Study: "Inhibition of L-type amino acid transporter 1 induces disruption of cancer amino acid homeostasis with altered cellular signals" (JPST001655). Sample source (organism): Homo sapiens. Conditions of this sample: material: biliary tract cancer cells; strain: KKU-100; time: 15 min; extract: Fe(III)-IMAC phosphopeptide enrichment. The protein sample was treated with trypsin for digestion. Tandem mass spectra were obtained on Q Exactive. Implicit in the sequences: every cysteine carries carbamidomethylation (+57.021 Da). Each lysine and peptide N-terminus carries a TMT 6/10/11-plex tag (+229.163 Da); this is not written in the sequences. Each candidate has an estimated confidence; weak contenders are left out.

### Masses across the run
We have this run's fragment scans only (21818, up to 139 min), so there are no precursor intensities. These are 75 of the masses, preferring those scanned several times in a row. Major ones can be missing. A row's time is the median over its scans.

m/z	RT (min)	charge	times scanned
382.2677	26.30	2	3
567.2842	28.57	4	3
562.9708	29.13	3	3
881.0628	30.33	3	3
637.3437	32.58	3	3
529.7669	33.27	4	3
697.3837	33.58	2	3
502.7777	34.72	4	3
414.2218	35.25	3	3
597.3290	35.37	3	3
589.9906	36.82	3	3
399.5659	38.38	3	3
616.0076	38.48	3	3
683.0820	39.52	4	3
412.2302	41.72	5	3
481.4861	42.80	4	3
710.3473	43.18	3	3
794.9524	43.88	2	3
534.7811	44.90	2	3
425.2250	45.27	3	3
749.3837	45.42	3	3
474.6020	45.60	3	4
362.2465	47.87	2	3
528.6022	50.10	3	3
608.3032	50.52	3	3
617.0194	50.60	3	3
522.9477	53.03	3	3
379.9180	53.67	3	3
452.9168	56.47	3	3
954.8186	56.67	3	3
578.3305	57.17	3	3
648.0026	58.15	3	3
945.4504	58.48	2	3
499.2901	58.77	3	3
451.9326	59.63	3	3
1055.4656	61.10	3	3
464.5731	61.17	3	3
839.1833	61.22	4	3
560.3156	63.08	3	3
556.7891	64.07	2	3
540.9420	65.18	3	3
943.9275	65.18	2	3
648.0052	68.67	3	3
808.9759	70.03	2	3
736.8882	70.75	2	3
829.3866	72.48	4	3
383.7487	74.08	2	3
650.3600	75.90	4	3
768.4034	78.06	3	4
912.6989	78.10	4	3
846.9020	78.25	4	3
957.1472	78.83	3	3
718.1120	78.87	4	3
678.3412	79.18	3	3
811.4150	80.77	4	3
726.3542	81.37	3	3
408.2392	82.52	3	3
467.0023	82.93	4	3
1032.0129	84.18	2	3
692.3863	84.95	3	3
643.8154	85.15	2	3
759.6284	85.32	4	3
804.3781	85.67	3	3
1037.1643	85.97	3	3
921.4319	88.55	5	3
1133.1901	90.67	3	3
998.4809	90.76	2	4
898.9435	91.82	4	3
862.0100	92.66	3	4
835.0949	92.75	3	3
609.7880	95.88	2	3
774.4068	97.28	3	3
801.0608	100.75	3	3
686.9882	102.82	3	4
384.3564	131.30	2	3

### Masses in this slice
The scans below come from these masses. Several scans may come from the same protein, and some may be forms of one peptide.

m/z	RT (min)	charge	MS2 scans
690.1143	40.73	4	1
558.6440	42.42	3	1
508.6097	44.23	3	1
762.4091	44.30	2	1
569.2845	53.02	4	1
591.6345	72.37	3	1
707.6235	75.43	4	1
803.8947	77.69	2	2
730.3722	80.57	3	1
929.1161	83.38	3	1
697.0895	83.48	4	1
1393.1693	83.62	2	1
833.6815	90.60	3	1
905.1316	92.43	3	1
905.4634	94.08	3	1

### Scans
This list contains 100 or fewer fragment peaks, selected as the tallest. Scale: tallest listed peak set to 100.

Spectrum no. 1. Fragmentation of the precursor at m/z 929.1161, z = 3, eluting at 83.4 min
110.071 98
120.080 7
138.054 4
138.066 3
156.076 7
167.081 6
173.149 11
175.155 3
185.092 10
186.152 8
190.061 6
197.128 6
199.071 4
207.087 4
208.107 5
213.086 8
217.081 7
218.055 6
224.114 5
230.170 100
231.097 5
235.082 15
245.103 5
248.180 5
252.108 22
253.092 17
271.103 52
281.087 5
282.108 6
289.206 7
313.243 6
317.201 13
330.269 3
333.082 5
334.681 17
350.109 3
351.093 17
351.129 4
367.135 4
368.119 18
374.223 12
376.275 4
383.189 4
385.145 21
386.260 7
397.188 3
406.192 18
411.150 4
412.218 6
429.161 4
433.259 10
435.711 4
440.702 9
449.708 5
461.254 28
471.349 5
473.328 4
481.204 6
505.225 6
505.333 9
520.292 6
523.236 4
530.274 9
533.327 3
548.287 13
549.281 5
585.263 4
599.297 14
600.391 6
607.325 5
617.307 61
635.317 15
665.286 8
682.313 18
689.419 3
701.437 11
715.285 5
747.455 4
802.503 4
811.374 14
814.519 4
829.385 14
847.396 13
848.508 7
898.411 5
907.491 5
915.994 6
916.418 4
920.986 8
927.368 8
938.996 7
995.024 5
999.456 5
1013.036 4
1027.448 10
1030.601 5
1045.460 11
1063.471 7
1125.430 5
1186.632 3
Interpreted peaks: y2 +HD 271.103; y3 +N 385.145; y5 +SI 585.263; y6 +P 682.313; y7 +F 829.385; y8 +K 1186.632; b1 +S 317.201; b2 +G 374.223; b3 +S 461.254; b4 +S 548.287; b5 +S 635.317; b7 +PD 847.396; y2-H2O 253.092; y3-H2O 367.135; y3-NH3 368.119; y4-NH3 481.204; y6-NH3 665.286; y7-H2O 811.374; y7-H2O^2 406.192; y14-H3PO4^2 920.986; b4-H2O 530.274; b5-H2O 617.307; b8-H3PO4 916.418; b9-H3PO4 1045.460; b9-H2O 1125.430; a1 289.206; a3 433.259; a4 520.292; a5 607.325; int(SP-H2O) 167.081; int(SP) 185.092; int(PD) 213.086; int(NH-CO) 224.114; int(TE) 231.097; int(NH) 252.108; int(PSIN) 412.218; int(LK) 471.349; int(KF) 505.333; int(ELK) 600.391; int(KFPS) 689.419; int(TELK) 701.437; int(ELKF) 747.455; H immonium 110.071; F immonium 120.080; tag ion 230.170
Peptide: SGSSSPDS(ph)EITELKFPSINHD (65%) or SGSSSPDSEIT(ph)ELKFPSINHD (35%)
Source protein: CTP synthase 1 (CTPS1, P17812)

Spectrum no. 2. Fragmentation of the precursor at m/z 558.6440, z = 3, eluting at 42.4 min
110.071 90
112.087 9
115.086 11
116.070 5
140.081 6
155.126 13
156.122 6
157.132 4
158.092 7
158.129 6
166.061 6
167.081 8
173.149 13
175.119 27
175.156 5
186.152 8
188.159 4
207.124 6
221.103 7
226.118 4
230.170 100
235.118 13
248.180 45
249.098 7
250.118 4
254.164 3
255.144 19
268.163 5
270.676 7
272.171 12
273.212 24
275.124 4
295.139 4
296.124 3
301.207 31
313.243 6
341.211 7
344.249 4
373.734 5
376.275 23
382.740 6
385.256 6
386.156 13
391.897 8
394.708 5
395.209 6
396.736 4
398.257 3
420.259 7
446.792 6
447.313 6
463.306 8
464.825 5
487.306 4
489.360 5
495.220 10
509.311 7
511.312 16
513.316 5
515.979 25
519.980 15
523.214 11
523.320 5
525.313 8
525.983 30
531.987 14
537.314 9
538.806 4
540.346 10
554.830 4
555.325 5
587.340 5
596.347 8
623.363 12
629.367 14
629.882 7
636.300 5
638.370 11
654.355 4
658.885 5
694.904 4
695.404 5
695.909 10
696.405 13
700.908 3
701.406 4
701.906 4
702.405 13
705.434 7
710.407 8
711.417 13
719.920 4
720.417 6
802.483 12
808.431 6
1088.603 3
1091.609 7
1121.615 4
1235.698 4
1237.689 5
Interpreted peaks: y1 +R 175.119; y2 +P 272.171; y3 +L 385.256; b1 +A 301.207; b2 +P 398.257; b3^2 +H 268.163; b4^2 +K 446.792; b5^2 +E 511.312; b6^2 +S 554.830; y1-NH3 158.092; y2-NH3 255.144; y4-NH3^2 275.124; y5-H3PO4 555.325; y9-H3PO4^2 638.370; b7-H3PO4^2 596.347; a1 273.212; p-H3PO4^3 525.983; H immonium 110.071; R-NH3 immonium 112.087; tag ion 230.170
Peptide: APHKEST(ph)LPR (80%) or APHKES(ph)TLPR (15%)
Source protein: MICOS complex subunit MIC25 (CHCHD6, Q9BRQ6)

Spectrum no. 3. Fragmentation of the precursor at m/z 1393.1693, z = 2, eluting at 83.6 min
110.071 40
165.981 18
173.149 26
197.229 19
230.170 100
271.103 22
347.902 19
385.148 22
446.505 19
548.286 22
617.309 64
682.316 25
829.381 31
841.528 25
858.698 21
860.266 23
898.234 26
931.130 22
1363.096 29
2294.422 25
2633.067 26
Interpreted peaks: y2 +HD 271.103; y3 +N 385.148; y6 +PSI 682.316; y7 +F 829.381; b4 548.286; b5-H3PO4 617.309; H immonium 110.071; tag ion 230.170
Peptide: SGSSS(ph)PDSEITELKFPSINHD (80%) or none of these (20%)
Source protein: CTP synthase 1 (CTPS1, P17812), if the peptide is right

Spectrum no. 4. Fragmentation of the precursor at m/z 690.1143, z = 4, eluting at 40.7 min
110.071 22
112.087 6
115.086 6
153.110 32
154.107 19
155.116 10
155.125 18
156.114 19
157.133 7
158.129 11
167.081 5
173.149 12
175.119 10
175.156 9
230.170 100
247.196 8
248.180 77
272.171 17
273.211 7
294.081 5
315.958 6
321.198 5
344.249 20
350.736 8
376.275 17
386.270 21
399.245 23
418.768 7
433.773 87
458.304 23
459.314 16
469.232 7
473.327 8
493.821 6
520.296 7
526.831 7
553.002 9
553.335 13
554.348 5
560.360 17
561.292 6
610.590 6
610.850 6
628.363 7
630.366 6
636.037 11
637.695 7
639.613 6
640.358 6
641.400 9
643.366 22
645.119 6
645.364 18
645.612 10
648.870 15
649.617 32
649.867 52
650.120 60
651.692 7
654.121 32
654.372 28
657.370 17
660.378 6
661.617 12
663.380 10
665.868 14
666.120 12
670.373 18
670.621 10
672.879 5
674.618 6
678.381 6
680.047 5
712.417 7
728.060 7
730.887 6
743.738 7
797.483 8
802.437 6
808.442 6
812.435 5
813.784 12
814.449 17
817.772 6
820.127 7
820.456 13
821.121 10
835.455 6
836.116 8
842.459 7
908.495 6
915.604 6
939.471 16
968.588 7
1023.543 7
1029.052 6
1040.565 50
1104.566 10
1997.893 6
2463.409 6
Interpreted peaks: none
Peptide: unassigned

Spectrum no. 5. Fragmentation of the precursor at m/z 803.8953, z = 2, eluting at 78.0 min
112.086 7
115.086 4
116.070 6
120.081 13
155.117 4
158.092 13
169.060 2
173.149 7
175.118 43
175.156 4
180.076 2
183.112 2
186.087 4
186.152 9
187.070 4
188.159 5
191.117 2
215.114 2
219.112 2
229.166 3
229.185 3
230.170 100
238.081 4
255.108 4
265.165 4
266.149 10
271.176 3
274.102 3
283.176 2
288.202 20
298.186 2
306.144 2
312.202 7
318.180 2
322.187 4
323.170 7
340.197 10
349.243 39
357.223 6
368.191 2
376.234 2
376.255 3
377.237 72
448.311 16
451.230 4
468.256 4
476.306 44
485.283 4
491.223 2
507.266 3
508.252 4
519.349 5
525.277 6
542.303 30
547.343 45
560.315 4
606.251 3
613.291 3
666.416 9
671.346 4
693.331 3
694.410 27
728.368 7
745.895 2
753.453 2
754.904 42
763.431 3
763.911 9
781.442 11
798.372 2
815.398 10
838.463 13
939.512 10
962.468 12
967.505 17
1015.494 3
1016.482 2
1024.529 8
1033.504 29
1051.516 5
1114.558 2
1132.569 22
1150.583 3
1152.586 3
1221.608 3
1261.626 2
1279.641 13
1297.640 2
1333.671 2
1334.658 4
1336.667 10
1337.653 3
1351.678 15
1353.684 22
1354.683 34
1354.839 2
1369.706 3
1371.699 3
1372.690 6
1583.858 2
Interpreted peaks: y1 +R 175.118; y2 +L 288.202; b1 +F 377.237; b2 +V 476.306; b3 +A 547.343; b4 +F 694.410; b5 +S 781.442; b6 +G 838.463; b7 +E 967.505; b8 +G 1024.529; b9 +Q 1152.586; y1-NH3 158.092; y2-NH3 271.176; y3-H3PO4 357.223; y4-H3PO4 485.283; y5-H3PO4 542.303; y6-H3PO4 671.346; y7-H3PO4 728.368; y8-H3PO4 815.398; y9-H3PO4 962.468; y10-H3PO4 1033.504; y11-H3PO4 1132.569; b5-H2O 763.431; b10-H3PO4 1221.608; a1 349.243; a2 448.311; a3 519.349; a4 666.416; a5 753.453; a7 939.512; p-H3PO4^2 754.904; int(GE-H2O) 169.060; int(GQ) 186.087; int(GE) 187.070; int(AF-CO) 191.117; int(AF) 219.112; int(SGE) 274.102; int(AFS) 306.144; int(VAF) 318.180; R-NH3 immonium 112.086; F immonium 120.081; tag ion 230.170
Peptide: FVAFSGEGQS(ph)LR (99%)
Source protein: Ubiquitin recognition factor in ER-associated degradation protein 1 (UFD1, Q92890)

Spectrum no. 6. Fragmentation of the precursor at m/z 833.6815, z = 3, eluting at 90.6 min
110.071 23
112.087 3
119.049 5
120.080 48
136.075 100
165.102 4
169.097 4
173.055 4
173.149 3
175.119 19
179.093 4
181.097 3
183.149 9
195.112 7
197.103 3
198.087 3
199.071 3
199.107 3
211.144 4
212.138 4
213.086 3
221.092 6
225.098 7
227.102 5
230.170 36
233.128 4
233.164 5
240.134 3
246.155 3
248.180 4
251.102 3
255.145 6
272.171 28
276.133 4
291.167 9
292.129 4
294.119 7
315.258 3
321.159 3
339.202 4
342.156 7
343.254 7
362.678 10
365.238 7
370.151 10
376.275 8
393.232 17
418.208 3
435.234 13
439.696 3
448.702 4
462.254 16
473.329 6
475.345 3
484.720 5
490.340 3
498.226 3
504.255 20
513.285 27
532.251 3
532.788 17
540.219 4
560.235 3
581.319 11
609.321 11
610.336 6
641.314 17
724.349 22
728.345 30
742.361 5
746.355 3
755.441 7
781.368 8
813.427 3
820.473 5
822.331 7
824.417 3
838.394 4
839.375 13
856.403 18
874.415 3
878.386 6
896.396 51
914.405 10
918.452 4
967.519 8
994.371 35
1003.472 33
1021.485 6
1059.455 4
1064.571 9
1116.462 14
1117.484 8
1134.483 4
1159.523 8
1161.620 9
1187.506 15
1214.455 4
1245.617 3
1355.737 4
Interpreted peaks: y1 +R 175.119; y2 +P 272.171; y3 +Y 435.234; y5^2 +HS(ph) 370.151; b1 +Y 393.232; b2 +S(ph) 560.235; b4 +FD 822.331; b6 +GD 994.371; b8 +YG 1214.455; y2-NH3 255.145; y3-NH3 418.208; y4-H3PO4 504.255; y5-H3PO4 641.314; y5-H3PO4^2 321.159; y6-H3PO4 728.345; y7-H3PO4 856.403; y8-H3PO4 1003.472; b2-H3PO4 462.254; b3-H3PO4 609.321; b4-H3PO4 724.349; b5-H3PO4 781.368; b6-H3PO4 896.396; b7-H3PO4 1059.455; b9-H3PO4 1187.506; a1 365.238; int(DG) 173.055; int(SH-CO) 197.103; int(YG) 221.092; int(SH) 225.098; int(FQ) 276.133; int(YGA) 292.129; H immonium 110.071; R-NH3 immonium 112.087; F immonium 120.080; Y immonium 136.075; tag ion 230.170
Peptide: YS(ph)FDGDYGALFQSHS(ph)YPR (99%)
Source protein: Leucine-rich repeat and fibronectin type III domain-containing protein 1 (LRFN1, Q9P244)

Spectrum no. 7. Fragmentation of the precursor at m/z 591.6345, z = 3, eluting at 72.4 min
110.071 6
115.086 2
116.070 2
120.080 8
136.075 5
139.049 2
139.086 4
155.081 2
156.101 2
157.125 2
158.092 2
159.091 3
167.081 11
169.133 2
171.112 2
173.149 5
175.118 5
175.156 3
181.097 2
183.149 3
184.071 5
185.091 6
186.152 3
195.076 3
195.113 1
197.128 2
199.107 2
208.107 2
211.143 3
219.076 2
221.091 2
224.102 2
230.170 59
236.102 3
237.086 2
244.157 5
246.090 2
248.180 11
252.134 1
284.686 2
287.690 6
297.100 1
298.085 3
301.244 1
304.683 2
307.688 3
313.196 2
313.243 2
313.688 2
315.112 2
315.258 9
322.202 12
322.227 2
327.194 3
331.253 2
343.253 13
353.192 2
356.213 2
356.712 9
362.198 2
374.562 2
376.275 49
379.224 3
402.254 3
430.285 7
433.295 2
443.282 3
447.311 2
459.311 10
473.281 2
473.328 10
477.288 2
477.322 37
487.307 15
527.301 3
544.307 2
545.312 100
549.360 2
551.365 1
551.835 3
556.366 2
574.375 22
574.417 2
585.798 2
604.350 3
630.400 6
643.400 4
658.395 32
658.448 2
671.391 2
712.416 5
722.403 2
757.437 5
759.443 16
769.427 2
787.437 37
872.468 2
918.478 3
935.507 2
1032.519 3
Interpreted peaks: y1 +K 376.275; y2 +T 477.322; y3 +P 574.375; y3^2 287.690; b1 +L 343.253; b2 +S 430.285; b3 +D 545.312; b4 +L 658.395; b5 +E 787.437; b6 +M 918.478; b7 +N 1032.519; y2-H2O 459.311; y3-H2O 556.366; y4-H3PO4 643.400; y4-H3PO4^2 322.202; y5-H3PO4 757.437; y5-H3PO4^2 379.224; b3-H2O 527.301; b5-H2O 769.427; a1 315.258; a4 630.400; a5 759.443; int(PT-CO) 171.112; int(PT-H2O) 181.097; int(PT) 199.107; int(MN) 246.090; tag ion 230.170
Peptide: LSDLEMNS(ph)PTK (99%)
Source protein: Isoform 3 of Rab11 family-interacting protein 3 (RAB11FIP3, O75154-3)

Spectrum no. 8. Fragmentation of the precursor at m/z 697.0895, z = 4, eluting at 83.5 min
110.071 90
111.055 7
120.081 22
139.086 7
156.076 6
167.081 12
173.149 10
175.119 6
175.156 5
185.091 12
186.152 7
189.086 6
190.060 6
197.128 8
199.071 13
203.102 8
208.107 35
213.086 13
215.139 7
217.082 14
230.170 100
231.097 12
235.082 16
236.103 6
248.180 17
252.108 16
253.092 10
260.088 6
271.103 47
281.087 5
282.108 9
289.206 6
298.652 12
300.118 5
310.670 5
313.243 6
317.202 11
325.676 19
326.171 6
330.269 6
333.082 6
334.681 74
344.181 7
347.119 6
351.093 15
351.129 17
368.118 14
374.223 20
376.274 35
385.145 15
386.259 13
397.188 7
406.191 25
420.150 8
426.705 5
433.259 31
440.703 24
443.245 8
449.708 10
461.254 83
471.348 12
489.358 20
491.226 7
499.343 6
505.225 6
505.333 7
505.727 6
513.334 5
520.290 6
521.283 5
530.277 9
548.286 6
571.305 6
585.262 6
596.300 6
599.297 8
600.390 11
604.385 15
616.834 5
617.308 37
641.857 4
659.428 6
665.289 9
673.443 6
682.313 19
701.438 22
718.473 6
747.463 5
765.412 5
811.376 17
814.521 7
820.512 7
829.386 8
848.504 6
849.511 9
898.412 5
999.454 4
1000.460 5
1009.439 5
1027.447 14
Interpreted peaks: y2 +HD 271.103; y3 +N 385.145; y5 +SI 585.262; y6 +P 682.313; y7 +F 829.386; y11^2 765.412; b1 +S 317.202; b2 +G 374.223; b3 +S 461.254; b4 +S 548.286; y2-H2O 253.092; y3-NH3 368.118; y6-NH3 665.289; y7-H2O 811.376; y7-H2O^2 406.191; y9-NH3^2 641.857; b3-H2O 443.245; b4-H2O 530.277; b5-H3PO4 617.308; a1 289.206; a3 433.259; a4 520.290; int(PDS-H2O) 282.108; int(PDS) 300.118; int(EIT-H2O) 326.171; int(EIT) 344.181; int(ELK) 600.390; int(TELK) 701.438; int(ELKF) 747.463; H immonium 110.071; F immonium 120.081; tag ion 230.170
Peptide: SGSSS(ph)PDSEITELKFPSINHD (95%)
Source protein: CTP synthase 1 (CTPS1, P17812)

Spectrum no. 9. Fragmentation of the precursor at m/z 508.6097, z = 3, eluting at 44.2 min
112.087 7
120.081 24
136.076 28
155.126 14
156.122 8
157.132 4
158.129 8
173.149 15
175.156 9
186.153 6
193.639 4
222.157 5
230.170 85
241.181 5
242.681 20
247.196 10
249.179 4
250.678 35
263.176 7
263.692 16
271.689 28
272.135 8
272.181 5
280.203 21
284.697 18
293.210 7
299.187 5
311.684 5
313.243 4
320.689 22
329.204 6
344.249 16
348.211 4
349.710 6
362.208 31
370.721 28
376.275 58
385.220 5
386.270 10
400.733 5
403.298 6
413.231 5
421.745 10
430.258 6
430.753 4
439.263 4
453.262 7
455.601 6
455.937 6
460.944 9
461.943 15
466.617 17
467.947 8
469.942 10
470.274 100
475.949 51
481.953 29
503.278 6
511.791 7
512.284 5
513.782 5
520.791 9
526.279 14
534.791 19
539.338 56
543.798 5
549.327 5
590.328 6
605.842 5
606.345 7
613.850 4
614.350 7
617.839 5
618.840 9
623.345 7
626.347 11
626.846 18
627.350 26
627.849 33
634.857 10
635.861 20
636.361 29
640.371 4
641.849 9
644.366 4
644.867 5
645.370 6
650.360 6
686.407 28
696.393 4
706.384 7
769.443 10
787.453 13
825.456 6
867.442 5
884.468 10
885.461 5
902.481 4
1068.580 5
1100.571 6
Interpreted peaks: y1 +K 376.275; y2 +Y 539.338; y3 +F 686.407; b1 +R 386.270; b1^2 193.639; b2^2 +R 271.689; b3^2 +D 329.204; y4-H3PO4 769.443; y5-H3PO4 884.468; y6-H3PO4^2 520.791; b2-NH3^2 263.176; b3-NH3 640.371; b3-NH3^2 320.689; b4-H3PO4^2 370.721; p-H3PO4^3 475.949; R-NH3 immonium 112.087; F immonium 120.081; Y immonium 136.076; tag ion 230.170
Peptide: RRDT(ph)FYK (98%)
Source protein: MICOS complex subunit MIC25 (CHCHD6, Q9BRQ6)

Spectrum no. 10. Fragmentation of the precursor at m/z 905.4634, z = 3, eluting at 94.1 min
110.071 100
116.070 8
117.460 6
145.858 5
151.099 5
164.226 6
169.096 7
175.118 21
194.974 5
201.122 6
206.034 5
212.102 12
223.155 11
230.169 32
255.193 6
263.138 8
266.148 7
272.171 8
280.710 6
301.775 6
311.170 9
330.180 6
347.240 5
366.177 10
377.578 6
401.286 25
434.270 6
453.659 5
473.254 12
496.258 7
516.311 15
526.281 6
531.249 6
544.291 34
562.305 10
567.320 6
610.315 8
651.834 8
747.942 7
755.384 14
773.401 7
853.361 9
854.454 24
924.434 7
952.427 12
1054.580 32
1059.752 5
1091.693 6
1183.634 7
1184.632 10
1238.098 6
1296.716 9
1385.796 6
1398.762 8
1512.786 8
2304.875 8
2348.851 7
Interpreted peaks: y1 +R 175.118; y3 +LI 401.286; y4 +D 516.311; y9 1054.580; y10 +E 1183.634; y11 +I 1296.716; b6 853.361; b7 +V 952.427; b3-H3PO4 473.254; b4-H3PO4 544.291; b6-H3PO4 755.384; b7-H3PO4 854.454; b8-H3PO4^2 496.258; a7 924.434; int(AP) 169.096; int(PN) 212.102; int(PNV) 311.170; H immonium 110.071; tag ion 230.169; y10+i 1184.632
Peptide: SSS(ph)APNVHINTIEPVNIDDLIR isolated at M+1 (55%) or SS(ph)SAPNVHINTIEPVNIDDLIR isolated at M+1 (25%) or S(ph)SSAPNVHINTIEPVNIDDLIR isolated at M+1 (15%)
Source protein: Serine/threonine-protein kinase B-raf (BRAF, P15056)

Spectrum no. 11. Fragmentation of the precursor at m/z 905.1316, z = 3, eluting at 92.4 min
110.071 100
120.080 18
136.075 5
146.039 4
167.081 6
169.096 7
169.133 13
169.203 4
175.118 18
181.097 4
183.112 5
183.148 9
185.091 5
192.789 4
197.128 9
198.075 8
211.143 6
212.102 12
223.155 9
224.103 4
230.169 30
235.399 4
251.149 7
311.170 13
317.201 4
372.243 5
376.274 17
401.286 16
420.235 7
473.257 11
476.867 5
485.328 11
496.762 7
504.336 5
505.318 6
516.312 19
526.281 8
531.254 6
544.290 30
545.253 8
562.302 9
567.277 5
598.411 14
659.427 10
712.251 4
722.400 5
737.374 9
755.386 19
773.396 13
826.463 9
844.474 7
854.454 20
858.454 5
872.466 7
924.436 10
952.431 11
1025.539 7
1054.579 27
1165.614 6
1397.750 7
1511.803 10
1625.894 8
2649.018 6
Interpreted peaks: y1 +R 175.118; y3 +LI 401.286; y4 +D 516.312; y9 1054.579; y12 +TIE 1397.750; y13 +N 1511.803; b1 +S 317.201; b7 952.431; b8^2 +H 545.253; y10-H2O 1165.614; b3-H3PO4 473.257; b4-H3PO4 544.290; b6-H3PO4 755.386; b7-H3PO4 854.454; a7 924.436; p-H3PO4^3 872.466; int(AP) 169.096; int(PV-CO) 169.133; int(PV) 197.128; int(PN) 212.102; int(HI-CO) 223.155; int(HI) 251.149; int(PNV) 311.170; H immonium 110.071; tag ion 230.169
Peptide: SSS(ph)APNVHINTIEPVNIDDLIR (60%) or SS(ph)SAPNVHINTIEPVNIDDLIR (35%)
Source protein: Serine/threonine-protein kinase B-raf (BRAF, P15056)

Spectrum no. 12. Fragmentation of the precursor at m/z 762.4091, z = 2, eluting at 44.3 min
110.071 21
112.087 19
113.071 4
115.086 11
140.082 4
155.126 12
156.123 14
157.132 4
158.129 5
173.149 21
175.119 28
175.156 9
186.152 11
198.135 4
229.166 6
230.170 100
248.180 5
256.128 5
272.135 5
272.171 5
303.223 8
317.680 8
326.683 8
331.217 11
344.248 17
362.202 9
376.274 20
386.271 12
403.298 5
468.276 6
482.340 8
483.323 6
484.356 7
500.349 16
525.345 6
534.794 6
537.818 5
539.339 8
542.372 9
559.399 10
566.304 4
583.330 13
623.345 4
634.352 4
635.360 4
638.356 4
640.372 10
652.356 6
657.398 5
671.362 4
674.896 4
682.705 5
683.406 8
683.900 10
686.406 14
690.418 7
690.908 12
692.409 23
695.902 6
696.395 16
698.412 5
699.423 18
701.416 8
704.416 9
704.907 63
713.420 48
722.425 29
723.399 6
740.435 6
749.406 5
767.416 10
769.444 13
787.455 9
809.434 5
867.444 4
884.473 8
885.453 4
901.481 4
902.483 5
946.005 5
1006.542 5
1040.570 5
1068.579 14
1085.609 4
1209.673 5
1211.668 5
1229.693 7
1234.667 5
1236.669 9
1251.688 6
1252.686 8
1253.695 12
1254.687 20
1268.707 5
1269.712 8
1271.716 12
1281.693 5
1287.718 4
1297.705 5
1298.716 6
Same neutral mass as scan 9, in a different charge state and at about the same time. Recurring here: that scan's b1, y1, y2 and y3.
Interpreted peaks: y1 +K 376.274; y2 +Y 539.339; y3 +F 686.406; b1 +R 386.271; b2 +R 542.372; b3 +D 657.398; y4-H3PO4 769.444; y5-H3PO4 884.473; y6-H3PO4 1040.570; b2-NH3 525.345; b3-NH3 640.372; b4-H3PO4 740.435; p-H3PO4^2 713.420; R-NH3 immonium 112.087; tag ion 230.170
Peptide: RRDT(ph)FYK (99%)
Source protein: MICOS complex subunit MIC25 (CHCHD6, Q9BRQ6)

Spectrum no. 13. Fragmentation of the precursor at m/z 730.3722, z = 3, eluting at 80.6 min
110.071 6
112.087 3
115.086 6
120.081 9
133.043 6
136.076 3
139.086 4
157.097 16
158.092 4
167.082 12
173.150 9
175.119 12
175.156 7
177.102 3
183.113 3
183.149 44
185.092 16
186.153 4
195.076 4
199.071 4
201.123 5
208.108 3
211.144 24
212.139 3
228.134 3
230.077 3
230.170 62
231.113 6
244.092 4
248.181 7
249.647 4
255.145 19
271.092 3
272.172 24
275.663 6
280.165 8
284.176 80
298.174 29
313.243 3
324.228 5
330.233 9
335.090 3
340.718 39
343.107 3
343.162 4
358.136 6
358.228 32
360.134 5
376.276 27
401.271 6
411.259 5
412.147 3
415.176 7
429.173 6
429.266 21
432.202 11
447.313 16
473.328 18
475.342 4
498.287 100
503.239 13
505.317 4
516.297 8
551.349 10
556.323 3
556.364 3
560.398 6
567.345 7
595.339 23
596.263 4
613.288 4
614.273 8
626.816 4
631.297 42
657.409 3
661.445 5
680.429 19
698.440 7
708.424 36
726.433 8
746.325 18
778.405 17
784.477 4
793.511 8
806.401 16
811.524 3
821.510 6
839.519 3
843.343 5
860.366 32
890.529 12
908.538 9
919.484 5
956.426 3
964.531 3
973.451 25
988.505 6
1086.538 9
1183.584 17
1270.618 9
Interpreted peaks: y1 +R 175.119; y2 +P 272.172; y3 +C 432.202; y4 +A 503.239; y5 +Q 631.297; y6 +D 746.325; y7 +N 860.366; y8 +L 973.451; y9 +L 1086.538; y10 +P 1183.584; y11 +S 1270.618; b1 +Q 358.228; b2 +A 429.266; b3 +S(ph) 596.263; b5 +PL 806.401; b6 +I 919.484; y1-NH3 158.092; y2-NH3 255.145; y3-NH3 415.176; y5-NH3 614.273; y7-NH3 843.343; y8-NH3 956.426; b2-H2O 411.259; b3-H3PO4 498.287; b4-H3PO4 595.339; b5-H3PO4 708.424; b6-H3PO4 821.510; b7-H3PO4 908.538; b7-H2O 988.505; a1 330.233; a2 401.271; a5 778.405; int(SP-CO) 157.097; int(SP-H2O) 167.082; int(IS-H2O) 183.113; int(PL-CO) 183.149; int(SP) 185.092; int(IS) 201.123; int(PL) 211.144; int(LN) 228.134; int(ND) 230.077; int(DQ) 244.092; int(ISP-H2O) 280.165; int(ISP) 298.174; int(PLI) 324.228; int(LND) 343.162; int(NDQ) 358.136; int(QAC) 360.134; int(NDQA) 429.173; R-NH3 immonium 112.087; C(cam) immonium 133.043; tag ion 230.170
Peptide: QAS(ph)PLISPLLNDQACPR (99%)
Source protein: FERM, ARHGEF and pleckstrin domain-containing protein 1 (FARP1, Q9Y4F1)

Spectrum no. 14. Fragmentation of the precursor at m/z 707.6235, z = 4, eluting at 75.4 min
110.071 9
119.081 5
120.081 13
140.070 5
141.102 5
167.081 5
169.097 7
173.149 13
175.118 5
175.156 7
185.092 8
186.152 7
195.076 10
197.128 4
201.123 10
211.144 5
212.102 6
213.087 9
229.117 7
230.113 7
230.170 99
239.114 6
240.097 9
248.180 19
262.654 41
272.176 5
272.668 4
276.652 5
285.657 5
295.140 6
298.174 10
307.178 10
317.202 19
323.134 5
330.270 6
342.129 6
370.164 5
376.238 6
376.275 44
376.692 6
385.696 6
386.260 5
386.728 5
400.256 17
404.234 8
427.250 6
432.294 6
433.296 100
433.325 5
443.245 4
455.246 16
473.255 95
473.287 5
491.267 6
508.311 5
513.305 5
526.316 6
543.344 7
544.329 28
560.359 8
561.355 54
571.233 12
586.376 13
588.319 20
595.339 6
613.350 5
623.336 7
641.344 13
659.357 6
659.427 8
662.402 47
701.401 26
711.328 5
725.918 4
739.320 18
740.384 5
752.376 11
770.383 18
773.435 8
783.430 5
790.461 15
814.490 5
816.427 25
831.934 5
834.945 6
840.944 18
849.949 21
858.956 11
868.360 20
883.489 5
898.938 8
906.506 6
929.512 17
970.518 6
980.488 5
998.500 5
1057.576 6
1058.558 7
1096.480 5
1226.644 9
Interpreted peaks: y1 +K 376.275; y2 +G 433.296; y3 +Q 561.355; y4 +T 662.402; y5 +Q 790.461; b1 +S 317.202; b2 +S 404.234; b3 +S(ph) 571.233; b5 +PA 739.320; b6 +E 868.360; b8 +LD 1096.480; b12^2 898.938; y3-H2O 543.344; y3-NH3 544.329; y3-NH3^2 272.668; y5-NH3 773.435; y5-H2O^2 386.728; b3-H3PO4 473.255; b5-H3PO4 641.344; b6-H3PO4 770.383; b8-H3PO4 998.500; b12-H3PO4^2 849.949; b14-H3PO4^2 970.518; a2 376.238; a5 711.328; int(PA-CO) 141.102; int(PA) 169.097; int(LD-CO) 201.123; int(QT-H2O) 212.102; int(LD) 229.117; int(QT) 230.113; int(DLK) 586.376; int(KDD) 588.319; int(DLKD) 701.401; tag ion 230.170
Peptide: SSS(ph)PAELDLKDDLQQTQGK (95%)
Source protein: Ral GTPase-activating protein subunit alpha-2 (RALGAPA2, Q2PPJ7)

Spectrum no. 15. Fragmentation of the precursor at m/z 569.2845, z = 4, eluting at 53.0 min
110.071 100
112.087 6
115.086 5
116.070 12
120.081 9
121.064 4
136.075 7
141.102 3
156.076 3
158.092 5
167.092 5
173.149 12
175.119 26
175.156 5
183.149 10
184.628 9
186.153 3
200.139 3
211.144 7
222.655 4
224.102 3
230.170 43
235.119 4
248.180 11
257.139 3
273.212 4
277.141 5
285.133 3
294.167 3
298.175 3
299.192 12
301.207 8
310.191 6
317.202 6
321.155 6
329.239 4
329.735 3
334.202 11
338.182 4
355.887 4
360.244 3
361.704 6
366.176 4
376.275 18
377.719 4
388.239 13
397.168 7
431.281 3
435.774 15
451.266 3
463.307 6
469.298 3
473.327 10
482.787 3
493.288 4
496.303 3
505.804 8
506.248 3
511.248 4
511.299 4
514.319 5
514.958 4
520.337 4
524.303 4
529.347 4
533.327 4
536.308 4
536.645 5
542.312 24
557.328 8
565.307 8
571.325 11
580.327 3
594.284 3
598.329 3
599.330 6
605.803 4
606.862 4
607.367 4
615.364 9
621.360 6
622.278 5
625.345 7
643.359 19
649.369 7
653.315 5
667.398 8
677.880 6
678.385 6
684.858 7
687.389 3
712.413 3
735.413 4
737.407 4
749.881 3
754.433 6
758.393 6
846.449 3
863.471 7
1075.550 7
Interpreted peaks: y1 +R 175.119; y2 +Y 338.182; y3 +I 451.266; y4 +N 565.307; y5 +I 678.385; y6 +G 735.413; y7 +Q 863.471; y9 +PD 1075.550; y11^2 +HR 684.858; y12^2 +F 758.393; b1 +S(ph) 397.168; b3 +PQ 622.278; y1-NH3 158.092; y2-NH3 321.155; y7-NH3 846.449; b3-H3PO4 524.303; b11-H3PO4^2 749.881; a3 594.284; int(HRPD) 506.248; int(PDQGI) 511.248; H immonium 110.071; R-NH3 immonium 112.087; F immonium 120.081; Y immonium 136.075; tag ion 230.170
Peptide: S(ph)PQHFHRPDQGINIYR (99%)
Source protein: a variant or close relative of Actin-binding LIM protein 1 (ABLIM1, O14639)

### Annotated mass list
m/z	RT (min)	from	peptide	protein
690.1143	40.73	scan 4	unknown	-
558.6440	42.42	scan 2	APHKEST(ph)LPR (site uncertain)	CHCHD6
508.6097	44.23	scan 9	RRDT(ph)FYK	CHCHD6
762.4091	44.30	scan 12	RRDT(ph)FYK	CHCHD6
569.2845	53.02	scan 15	S(ph)PQHFHRPDQGINIYR	a variant or close relative of ABLIM1
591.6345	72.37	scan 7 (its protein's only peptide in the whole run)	LSDLEMNS(ph)PTK	RAB11FIP3 (rests on one peptide)
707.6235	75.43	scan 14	SSS(ph)PAELDLKDDLQQTQGK	RALGAPA2
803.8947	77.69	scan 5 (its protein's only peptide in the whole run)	FVAFSGEGQS(ph)LR	UFD1 (rests on one peptide)
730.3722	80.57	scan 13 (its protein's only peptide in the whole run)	QAS(ph)PLISPLLNDQACPR	FARP1 (rests on one peptide)
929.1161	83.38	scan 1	SGSSSPDS(ph)EITELKFPSINHD (site uncertain)	CTPS1
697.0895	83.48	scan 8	SGSSS(ph)PDSEITELKFPSINHD	CTPS1
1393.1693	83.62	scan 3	SGSSS(ph)PDSEITELKFPSINHD (uncertain)	CTPS1, if the peptide is right
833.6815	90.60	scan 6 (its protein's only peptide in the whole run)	YS(ph)FDGDYGALFQSHS(ph)YPR	LRFN1 (rests on one peptide)
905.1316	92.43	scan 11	SSS(ph)APNVHINTIEPVNIDDLIR (site uncertain)	BRAF
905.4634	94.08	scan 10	SSS(ph)APNVHINTIEPVNIDDLIR isolated at M+1 (site uncertain)	BRAF

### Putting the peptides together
- Scans 2, 9 and 12: 2 peptides of MICOS complex subunit MIC25 (CHCHD6, Q9BRQ6). These scans cover residues 62-71 and 150-156 of its 235 residues.